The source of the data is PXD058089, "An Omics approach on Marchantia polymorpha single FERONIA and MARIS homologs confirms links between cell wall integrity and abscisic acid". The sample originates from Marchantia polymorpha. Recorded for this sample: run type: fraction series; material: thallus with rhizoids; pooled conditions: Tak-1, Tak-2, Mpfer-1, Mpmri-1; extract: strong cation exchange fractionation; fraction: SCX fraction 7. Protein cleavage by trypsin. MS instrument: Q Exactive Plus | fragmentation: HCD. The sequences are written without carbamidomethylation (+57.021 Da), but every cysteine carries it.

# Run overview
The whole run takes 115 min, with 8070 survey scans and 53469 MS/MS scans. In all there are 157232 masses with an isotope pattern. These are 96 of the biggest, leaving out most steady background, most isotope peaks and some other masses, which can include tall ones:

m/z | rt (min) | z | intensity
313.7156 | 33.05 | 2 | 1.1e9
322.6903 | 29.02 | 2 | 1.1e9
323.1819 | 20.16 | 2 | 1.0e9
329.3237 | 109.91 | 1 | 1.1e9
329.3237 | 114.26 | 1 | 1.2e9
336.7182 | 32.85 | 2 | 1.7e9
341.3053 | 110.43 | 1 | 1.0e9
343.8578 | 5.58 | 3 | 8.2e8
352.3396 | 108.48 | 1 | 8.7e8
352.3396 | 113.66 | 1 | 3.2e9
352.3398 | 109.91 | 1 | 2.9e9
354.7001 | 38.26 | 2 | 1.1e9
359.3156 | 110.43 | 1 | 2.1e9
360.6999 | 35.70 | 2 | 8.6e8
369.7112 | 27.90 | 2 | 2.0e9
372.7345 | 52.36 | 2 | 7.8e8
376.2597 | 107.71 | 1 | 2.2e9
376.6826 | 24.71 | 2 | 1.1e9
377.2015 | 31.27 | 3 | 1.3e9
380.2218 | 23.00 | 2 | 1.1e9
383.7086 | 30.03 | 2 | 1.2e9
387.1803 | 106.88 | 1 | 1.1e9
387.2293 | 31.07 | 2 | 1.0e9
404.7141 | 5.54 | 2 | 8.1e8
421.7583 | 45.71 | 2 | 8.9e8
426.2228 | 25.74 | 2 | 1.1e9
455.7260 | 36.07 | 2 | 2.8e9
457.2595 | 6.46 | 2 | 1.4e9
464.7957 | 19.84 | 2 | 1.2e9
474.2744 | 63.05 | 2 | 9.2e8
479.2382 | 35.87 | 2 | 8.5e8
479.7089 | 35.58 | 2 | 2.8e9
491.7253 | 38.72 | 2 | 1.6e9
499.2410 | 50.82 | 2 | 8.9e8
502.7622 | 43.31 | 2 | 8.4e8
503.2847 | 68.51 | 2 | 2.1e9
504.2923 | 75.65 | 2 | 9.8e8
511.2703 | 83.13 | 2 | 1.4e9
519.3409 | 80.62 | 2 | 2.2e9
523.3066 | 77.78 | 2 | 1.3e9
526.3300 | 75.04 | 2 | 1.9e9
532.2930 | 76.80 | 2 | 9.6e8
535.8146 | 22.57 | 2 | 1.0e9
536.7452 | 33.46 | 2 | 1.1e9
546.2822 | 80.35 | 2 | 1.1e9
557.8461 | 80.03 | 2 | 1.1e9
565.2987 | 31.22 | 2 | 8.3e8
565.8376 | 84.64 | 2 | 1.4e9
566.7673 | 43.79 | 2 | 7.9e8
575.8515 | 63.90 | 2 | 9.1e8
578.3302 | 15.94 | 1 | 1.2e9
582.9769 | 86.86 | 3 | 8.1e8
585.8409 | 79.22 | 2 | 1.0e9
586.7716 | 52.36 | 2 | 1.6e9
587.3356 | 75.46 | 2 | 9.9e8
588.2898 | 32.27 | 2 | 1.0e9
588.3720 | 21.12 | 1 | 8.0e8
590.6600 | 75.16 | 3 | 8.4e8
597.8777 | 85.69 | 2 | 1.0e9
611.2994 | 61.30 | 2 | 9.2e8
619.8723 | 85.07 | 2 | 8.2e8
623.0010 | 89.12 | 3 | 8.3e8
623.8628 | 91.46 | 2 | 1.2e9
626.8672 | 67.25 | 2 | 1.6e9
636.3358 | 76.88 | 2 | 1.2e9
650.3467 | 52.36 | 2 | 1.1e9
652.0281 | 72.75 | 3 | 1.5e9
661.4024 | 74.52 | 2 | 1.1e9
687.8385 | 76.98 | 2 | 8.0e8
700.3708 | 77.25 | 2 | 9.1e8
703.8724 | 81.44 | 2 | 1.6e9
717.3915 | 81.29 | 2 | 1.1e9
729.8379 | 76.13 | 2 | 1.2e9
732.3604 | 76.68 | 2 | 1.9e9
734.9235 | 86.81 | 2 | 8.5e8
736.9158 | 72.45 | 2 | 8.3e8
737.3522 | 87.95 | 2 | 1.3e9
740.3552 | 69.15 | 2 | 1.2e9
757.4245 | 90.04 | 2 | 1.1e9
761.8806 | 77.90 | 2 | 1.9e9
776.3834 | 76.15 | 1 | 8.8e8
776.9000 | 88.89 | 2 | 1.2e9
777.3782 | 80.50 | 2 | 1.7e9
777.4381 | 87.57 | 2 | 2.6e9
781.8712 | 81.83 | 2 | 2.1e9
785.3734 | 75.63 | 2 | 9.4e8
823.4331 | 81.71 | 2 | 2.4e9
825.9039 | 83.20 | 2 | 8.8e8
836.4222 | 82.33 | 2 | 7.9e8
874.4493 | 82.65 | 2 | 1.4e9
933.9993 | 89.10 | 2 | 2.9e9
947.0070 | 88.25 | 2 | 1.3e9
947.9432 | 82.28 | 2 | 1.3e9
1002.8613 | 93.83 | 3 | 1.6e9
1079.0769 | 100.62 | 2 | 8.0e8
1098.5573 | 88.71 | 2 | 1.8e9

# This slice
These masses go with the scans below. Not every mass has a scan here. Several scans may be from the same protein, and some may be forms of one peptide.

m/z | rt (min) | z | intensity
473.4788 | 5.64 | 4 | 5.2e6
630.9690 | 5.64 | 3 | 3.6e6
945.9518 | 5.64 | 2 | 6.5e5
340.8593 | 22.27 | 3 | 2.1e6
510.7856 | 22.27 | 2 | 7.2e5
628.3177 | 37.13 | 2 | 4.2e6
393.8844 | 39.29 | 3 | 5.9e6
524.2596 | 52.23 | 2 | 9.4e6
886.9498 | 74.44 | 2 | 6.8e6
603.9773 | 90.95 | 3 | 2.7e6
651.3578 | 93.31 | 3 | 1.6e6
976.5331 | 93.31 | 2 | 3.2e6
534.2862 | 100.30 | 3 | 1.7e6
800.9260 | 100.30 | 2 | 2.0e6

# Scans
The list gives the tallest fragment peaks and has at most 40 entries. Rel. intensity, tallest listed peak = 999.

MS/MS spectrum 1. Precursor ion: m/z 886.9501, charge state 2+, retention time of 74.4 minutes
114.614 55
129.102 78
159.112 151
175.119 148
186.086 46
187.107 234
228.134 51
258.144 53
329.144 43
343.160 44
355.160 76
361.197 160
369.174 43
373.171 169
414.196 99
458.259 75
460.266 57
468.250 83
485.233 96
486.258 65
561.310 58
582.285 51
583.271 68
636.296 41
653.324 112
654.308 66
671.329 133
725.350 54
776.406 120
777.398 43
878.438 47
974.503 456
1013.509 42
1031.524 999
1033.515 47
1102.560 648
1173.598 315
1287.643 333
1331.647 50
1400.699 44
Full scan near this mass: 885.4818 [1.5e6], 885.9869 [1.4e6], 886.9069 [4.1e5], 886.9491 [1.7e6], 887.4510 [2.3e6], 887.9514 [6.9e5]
Peak assignments:
  159.11 a2+
  175.12 y1+
  186.09 internal-NA
  187.11 b2+
  228.13 internal-LN
  258.14 b3+
  343.16 internal-DLN
  355.16 b4-H2O+
  361.20 y2+
  373.17 b4+
  414.20 internal-ADLN
  458.26 a5+
  460.27 y3+
  486.26 b5+
  561.31 y4+
  582.29 b6-H2O+
  583.27 b6-NH3+
  653.32 b7-H2O+
  654.31 b7-NH3+
  671.33 b7+
  725.35 b8-NH3+
  776.41 y7+
  878.44 p-NH3++
  974.50 y9+
  1013.51 y10-H2O+
  1031.52 y10+
  1102.56 y11+
  1173.60 y12+
  1287.64 y13+
Call: SVADLNAAGPTGSATVWR, 0.99

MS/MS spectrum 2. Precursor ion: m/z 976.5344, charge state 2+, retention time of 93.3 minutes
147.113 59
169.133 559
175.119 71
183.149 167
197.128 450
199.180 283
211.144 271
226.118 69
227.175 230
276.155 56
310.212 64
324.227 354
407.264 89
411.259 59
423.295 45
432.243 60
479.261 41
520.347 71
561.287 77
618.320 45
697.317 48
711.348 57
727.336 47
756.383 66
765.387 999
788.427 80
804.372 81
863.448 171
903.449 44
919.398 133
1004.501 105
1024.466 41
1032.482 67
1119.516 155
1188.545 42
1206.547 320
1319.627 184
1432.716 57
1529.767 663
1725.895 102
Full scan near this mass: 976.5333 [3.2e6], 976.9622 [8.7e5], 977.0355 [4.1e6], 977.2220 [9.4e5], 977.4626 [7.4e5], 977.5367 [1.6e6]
Peak assignments:
  147.11 y1+
  169.13 internal-PV-CO
  183.15 internal-IP-CO
  197.13 internal-PV
  199.18 a2+
  211.14 internal-IP
  227.18 b2+
  276.16 y2+
  310.21 internal-IPV
  324.23 b3+
  407.26 internal-IPVP
  411.26 internal-PLLS
  423.30 b4+
  432.24 y4+
  520.35 b5+
  561.29 y5+
  756.38 y14-H2O++
  765.39 y14++
  804.37 y7+
  863.45 y16++
  919.40 y8+
  1032.48 y9+
  1119.52 y10+
  1188.55 y11-H2O+
  1206.55 y11+
  1319.63 y12+
  1432.72 y13+
  1529.77 y14+
  1725.90 y16+
Call: LIPVPLLSSLDQDEGVEK, 0.99

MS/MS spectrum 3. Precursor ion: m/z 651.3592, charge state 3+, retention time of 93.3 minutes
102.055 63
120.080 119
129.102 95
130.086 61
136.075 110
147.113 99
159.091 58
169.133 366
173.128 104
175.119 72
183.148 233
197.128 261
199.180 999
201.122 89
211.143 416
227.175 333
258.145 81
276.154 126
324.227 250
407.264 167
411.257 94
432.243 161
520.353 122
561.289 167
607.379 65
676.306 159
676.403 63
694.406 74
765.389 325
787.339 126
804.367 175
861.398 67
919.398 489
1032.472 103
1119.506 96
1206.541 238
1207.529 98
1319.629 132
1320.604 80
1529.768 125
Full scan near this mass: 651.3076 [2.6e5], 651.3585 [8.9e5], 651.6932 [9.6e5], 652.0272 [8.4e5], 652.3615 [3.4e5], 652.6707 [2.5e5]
The same neutral mass as scan 2, at another charge and at about the same time. Recurring here: that scan's y7+, y8+, y9+, y10+, y11+, y12+, y14+ and y14++.
Peak assignments:
  102.06 E immonium
  129.10 y1-H2O+
  130.09 y1-NH3+
  147.11 y1+
  169.13 internal-PV-CO
  173.13 internal-LS-CO
  183.15 internal-IP-CO
  197.13 internal-PV
  199.18 a2+
  201.12 internal-LS
  211.14 internal-IP
  227.18 b2+
  258.15 y2-H2O+
  276.15 y2+
  324.23 b3+
  407.26 internal-IPVP
  411.26 internal-PLLS
  432.24 y4+
  520.35 b5+
  561.29 y5+
  607.38 internal-PVPLLS
  676.31 y6+
  765.39 y14++
  787.34 y7-NH3+
  804.37 y7+
  919.40 y8+
  1032.47 y9+
  1119.51 y10+
  1206.54 y11+
  1319.63 y12+
  1529.77 y14+
Call: LIPVPLLSSLDQDEGVEK, 0.99

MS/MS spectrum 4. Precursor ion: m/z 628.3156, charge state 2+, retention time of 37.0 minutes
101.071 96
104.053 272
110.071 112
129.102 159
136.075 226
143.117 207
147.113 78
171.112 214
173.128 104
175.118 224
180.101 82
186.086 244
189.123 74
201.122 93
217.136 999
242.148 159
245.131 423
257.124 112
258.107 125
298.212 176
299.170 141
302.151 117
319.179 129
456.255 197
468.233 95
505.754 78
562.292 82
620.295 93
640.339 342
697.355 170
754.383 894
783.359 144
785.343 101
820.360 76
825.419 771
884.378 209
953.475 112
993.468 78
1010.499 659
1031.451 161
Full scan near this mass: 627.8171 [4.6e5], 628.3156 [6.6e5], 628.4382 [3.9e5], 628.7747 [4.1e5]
Peak assignments:
  101.07 Q immonium
  104.05 M immonium
  143.12 internal-LG-CO
  171.11 internal-LG
  175.12 y1+
  186.09 internal-GQ
  217.14 a2+
  245.13 b2+
  257.12 internal-GQA
  299.17 internal-LGQ
  302.15 b3+
  456.26 y4+
  468.23 y10-H2O++
  505.75 y11++
  562.29 y12++
  640.34 y6+
  697.36 y7+
  754.38 y8+
  825.42 y9+
  953.48 y10+
  993.47 y11-NH3+
  1010.50 y11+
Call: MLGQAGGPSPSPR at M+1, 0.99

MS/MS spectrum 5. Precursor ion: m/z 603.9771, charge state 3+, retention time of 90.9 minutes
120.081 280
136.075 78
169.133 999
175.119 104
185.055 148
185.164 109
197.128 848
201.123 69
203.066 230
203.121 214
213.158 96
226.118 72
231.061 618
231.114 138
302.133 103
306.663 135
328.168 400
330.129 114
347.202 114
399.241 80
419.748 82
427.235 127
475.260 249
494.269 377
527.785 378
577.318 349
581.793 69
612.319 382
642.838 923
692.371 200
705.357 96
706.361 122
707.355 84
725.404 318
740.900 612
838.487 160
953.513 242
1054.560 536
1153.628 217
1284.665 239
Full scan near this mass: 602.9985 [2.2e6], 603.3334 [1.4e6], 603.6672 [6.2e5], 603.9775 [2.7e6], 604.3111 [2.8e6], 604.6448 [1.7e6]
Peak assignments:
  169.13 internal-VP-CO
  175.12 y1+
  197.13 internal-VP
  201.12 internal-VT
  203.07 a2+
  203.12 internal-VM-CO
  231.06 b2+
  231.11 internal-VM
  302.13 a3+
  306.66 y5++
  328.17 internal-PVM
  330.13 b3+
  347.20 y3+
  419.75 y7++
  427.24 internal-VPVM
  475.26 y4+
  494.27 y13+++
  527.79 y9++
  577.32 y10++
  612.32 y5+
  642.84 y11++
  692.37 y12++
  725.40 y6+
  740.90 y13++
  838.49 y7+
  953.51 y8+
  1054.56 y9+
  1153.63 y10+
  1284.67 y11+
Call: DDVPVMVTDILHQATR, 0.99

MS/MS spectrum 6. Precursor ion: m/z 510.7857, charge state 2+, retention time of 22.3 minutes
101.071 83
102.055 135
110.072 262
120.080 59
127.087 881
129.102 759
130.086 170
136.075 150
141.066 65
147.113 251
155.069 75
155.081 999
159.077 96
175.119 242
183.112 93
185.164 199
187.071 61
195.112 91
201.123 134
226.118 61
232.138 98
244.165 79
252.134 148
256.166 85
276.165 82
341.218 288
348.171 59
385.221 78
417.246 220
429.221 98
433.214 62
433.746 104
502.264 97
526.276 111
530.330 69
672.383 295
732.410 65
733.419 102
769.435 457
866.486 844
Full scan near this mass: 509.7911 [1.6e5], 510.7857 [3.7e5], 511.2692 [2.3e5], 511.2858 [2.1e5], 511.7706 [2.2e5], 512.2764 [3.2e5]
Peak assignments:
  110.07 H immonium
  127.09 a2+
  129.10 y1-H2O+
  130.09 y1-NH3+
  147.11 y1+
  155.08 b2+
  195.11 internal-PP
  244.17 y2+
  252.13 b3+
  341.22 y3+
  385.22 y7++
  429.22 internal-PPPH
  433.75 y8++
  526.28 internal-PPPPH
  672.38 y6+
  769.44 y7+
  866.49 y8+
Call: GPPPPPHPPK, 0.99

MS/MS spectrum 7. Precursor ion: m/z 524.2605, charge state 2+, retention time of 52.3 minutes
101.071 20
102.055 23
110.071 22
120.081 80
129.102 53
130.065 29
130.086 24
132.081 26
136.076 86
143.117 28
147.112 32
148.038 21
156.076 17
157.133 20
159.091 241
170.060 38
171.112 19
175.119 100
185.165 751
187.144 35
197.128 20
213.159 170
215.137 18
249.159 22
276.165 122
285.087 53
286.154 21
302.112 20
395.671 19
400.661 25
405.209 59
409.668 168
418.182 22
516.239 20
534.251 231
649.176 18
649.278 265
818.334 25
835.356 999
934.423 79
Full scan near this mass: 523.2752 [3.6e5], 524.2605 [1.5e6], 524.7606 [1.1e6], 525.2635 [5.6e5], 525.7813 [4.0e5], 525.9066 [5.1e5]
Peak assignments:
  102.06 E immonium
  159.09 W immonium
  175.12 y1+
  185.17 a2+
  213.16 b2+
  276.17 y2+
  286.15 internal-VW
  302.11 internal-WD
  405.21 y3+
  409.67 y6-NH3++
  418.18 y6++
  516.24 y4-H2O+
  534.25 y4+
  649.28 y5+
  818.33 y6-NH3+
  835.36 y6+
  934.42 y7+
Call: LVWDEETR, 0.99

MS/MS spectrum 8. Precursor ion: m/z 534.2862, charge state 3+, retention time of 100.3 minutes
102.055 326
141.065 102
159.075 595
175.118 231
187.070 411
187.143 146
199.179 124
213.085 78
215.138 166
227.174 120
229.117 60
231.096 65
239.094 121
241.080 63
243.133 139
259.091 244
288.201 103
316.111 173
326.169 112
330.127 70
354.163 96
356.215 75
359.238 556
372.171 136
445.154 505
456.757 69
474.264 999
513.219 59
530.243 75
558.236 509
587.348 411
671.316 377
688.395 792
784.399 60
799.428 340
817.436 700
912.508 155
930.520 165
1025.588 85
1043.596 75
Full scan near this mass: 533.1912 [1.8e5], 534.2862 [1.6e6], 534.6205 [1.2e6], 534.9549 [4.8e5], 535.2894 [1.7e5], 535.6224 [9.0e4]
Peak assignments:
  102.06 E immonium
  159.08 a2+
  175.12 y1+
  187.07 b2+
  187.14 internal-TL-CO
  199.18 internal-IL-CO
  213.09 internal-ET-H2O
  215.14 internal-TL
  227.17 internal-IL
  229.12 internal-LD
  231.10 internal-ET
  241.08 internal-EE-H2O
  243.13 internal-EI
  259.09 internal-EE
  288.20 y2+
  316.11 b3+
  330.13 internal-AEE
  354.16 internal-EEI-H2O
  356.22 internal-EIL
  359.24 y3+
  372.17 internal-EEI
  445.15 b4+
  456.76 y8-H2O++
  474.26 y4+
  530.24 a5+
  558.24 b5+
  587.35 y5+
  671.32 b6+
  688.40 y6+
  784.40 b7+
  799.43 y7-H2O+
  817.44 y7+
  912.51 y8-H2O+
  930.52 y8+
  1025.59 y9-H2O+
  1043.60 y9+
Call: DAEEILIETLDALR, 0.99

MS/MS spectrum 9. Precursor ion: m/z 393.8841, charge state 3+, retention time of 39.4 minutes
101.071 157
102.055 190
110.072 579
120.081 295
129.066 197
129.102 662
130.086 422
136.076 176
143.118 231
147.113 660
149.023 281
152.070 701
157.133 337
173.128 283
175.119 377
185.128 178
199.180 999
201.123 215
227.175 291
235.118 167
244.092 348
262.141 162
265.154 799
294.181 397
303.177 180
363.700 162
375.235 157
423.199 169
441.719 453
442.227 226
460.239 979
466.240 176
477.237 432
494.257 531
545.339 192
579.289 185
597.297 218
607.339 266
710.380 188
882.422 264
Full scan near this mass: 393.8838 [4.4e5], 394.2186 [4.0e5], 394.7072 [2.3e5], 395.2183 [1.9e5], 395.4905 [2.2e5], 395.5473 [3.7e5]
Peak assignments:
  101.07 internal-AG-CO
  110.07 H immonium
  129.07 internal-AG
  129.10 y1-H2O+
  130.09 y1-NH3+
  147.11 y1+
  157.13 internal-LA-CO
  185.13 internal-LA
  199.18 a2+
  227.18 b2+
  235.12 internal-HP
  244.09 internal-AGD
  262.14 y2+
  423.20 internal-GDIH
  441.72 y8++
  442.23 y4-H2O+
  460.24 y4+
  477.24 y9++
  579.29 y5-H2O+
  597.30 y5+
  710.38 y6+
  882.42 y8+
Call: LLAGDIHPTDK, 0.99

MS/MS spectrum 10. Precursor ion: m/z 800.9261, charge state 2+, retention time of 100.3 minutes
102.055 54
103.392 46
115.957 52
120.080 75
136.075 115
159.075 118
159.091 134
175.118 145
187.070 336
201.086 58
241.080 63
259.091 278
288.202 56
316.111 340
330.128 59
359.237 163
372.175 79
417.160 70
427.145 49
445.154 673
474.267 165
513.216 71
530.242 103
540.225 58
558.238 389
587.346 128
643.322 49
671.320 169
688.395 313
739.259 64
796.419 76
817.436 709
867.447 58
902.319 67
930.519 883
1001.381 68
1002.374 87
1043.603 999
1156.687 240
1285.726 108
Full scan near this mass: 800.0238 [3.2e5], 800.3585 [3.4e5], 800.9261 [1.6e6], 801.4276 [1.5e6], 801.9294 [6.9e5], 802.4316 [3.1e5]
Same neutral mass as scan 8, in a different charge state and at about the same time. Shared peaks include scan 8's y2+, y3+, y4+, y5+, y6+, y7+, y8+ and y9+.
Peak assignments:
  102.06 E immonium
  159.08 a2+
  175.12 y1+
  187.07 b2+
  201.09 internal-AE
  241.08 internal-EE-H2O
  259.09 internal-EE
  288.20 y2+
  316.11 b3+
  330.13 internal-AEE
  359.24 y3+
  372.18 internal-EEI
  417.16 a4+
  427.15 b4-H2O+
  445.15 b4+
  474.27 y4+
  530.24 a5+
  540.23 b5-H2O+
  558.24 b5+
  587.35 y5+
  643.32 a6+
  671.32 b6+
  688.40 y6+
  817.44 y7+
  930.52 y8+
  1043.60 y9+
  1156.69 y10+
  1285.73 y11+
Call: DAEEILIETLDALR, 0.99

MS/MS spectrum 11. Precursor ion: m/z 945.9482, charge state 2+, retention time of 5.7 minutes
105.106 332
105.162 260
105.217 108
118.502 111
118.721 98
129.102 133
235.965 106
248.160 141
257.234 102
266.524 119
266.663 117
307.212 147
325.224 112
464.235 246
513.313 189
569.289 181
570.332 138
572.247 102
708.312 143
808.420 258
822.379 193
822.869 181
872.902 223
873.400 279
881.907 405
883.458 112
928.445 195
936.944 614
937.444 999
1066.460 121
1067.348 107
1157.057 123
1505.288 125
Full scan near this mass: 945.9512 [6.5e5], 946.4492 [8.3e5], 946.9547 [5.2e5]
Peak assignments:
  129.10 y1-H2O+
  248.16 y2+
  307.21 b3-H2O+
  325.22 b3+
  464.24 y4+
  569.29 b5+
  708.31 y6+
  822.38 b15++
  872.90 b16++
  873.40 y16-NH3++
  881.91 y16++
  883.46 b8+
  936.94 p-H2O++
  937.44 p-NH3++
Call: KPVEDGEKKGDEDSETK, 0.99

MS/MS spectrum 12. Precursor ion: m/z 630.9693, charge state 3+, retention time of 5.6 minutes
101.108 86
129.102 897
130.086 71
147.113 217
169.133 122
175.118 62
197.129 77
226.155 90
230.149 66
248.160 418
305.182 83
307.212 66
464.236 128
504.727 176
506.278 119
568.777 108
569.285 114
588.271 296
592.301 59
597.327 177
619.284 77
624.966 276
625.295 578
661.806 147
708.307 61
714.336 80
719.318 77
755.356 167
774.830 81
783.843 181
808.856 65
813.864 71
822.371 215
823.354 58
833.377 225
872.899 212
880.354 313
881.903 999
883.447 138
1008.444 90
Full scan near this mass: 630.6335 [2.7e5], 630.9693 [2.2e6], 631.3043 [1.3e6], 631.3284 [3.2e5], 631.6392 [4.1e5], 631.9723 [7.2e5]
Same neutral mass as scan 11, in a different charge state and at about the same time. The peaks in common include that scan's b8+, b15++, b16++, y2+, y4+, y6+ and y16++.
Peak assignments:
  101.11 a1+
  129.10 y1-H2O+
  130.09 y1-NH3+
  147.11 y1+
  169.13 internal-PV-CO
  197.13 internal-PV
  226.16 b2+
  230.15 y2-H2O+
  248.16 y2+
  307.21 b3-H2O+
  464.24 y4+
  504.73 y9++
  506.28 b9++
  568.78 y10++
  588.27 y16+++
  592.30 b11++
  624.97 p-H2O+++
  625.30 p-NH3+++
  661.81 y12++
  708.31 y6+
  714.34 b13++
  719.32 y13++
  755.36 b7+
  774.83 y14-H2O++
  783.84 y14++
  813.86 b15-NH3++
  822.37 b15++
  833.38 y15++
  872.90 b16++
  880.35 y8+
  881.90 y16++
  883.45 b8+
  1008.44 y9+
Call: KPVEDGEKKGDEDSETK, 0.99

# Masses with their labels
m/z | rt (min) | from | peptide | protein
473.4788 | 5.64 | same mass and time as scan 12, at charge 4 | KPVEDGEKKGDEDSETK | DnaJ homologue subfamily C GRV2/DNAJC13 N-terminal domain-containing protein (A0A176WCD4)
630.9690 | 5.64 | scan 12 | KPVEDGEKKGDEDSETK | DnaJ homologue subfamily C GRV2/DNAJC13 N-terminal domain-containing protein (A0A176WCD4)
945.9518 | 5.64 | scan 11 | KPVEDGEKKGDEDSETK | DnaJ homologue subfamily C GRV2/DNAJC13 N-terminal domain-containing protein (A0A176WCD4)
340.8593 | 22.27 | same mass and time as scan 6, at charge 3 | GPPPPPHPPK | DnaJ homologue subfamily C GRV2/DNAJC13 N-terminal domain-containing protein (A0A176WCD4)
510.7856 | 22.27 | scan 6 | GPPPPPHPPK | DnaJ homologue subfamily C GRV2/DNAJC13 N-terminal domain-containing protein (A0A176WCD4)
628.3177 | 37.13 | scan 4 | MLGQAGGPSPSPR at M+1 | DnaJ homologue subfamily C GRV2/DNAJC13 N-terminal domain-containing protein (A0A176WCD4)
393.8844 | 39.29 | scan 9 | LLAGDIHPTDK | DnaJ homologue subfamily C GRV2/DNAJC13 N-terminal domain-containing protein (A0A176WCD4)
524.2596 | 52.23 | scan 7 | LVWDEETR | DnaJ homologue subfamily C GRV2/DNAJC13 N-terminal domain-containing protein (A0A176WCD4)
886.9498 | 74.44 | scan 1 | SVADLNAAGPTGSATVWR | DnaJ homologue subfamily C GRV2/DNAJC13 N-terminal domain-containing protein (A0A176WCD4)
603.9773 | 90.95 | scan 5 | DDVPVMVTDILHQATR | DnaJ homologue subfamily C GRV2/DNAJC13 N-terminal domain-containing protein (A0A176WCD4)
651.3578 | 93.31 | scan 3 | LIPVPLLSSLDQDEGVEK | DnaJ homologue subfamily C GRV2/DNAJC13 N-terminal domain-containing protein (A0A176WCD4)
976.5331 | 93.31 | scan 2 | LIPVPLLSSLDQDEGVEK | DnaJ homologue subfamily C GRV2/DNAJC13 N-terminal domain-containing protein (A0A176WCD4)
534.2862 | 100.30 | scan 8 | DAEEILIETLDALR | DnaJ homologue subfamily C GRV2/DNAJC13 N-terminal domain-containing protein (A0A176WCD4)
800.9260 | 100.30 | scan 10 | DAEEILIETLDALR | DnaJ homologue subfamily C GRV2/DNAJC13 N-terminal domain-containing protein (A0A176WCD4)

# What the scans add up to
- Scans 1, 2, 3, 4, 5, 6, 7, 8, 9, 10, 11 and 12: 9 peptides of DnaJ homologue subfamily C GRV2/DNAJC13 N-terminal domain-containing protein (AXG93_857s1430, A0A176WCD4). These scans cover residues 1056-1066, 1226-1243, 1292-1307, 1477-1489, 1500-1517, 1726-1739, 1778-1794, 1918-1925 and 2710-2719 of its 2974 residues.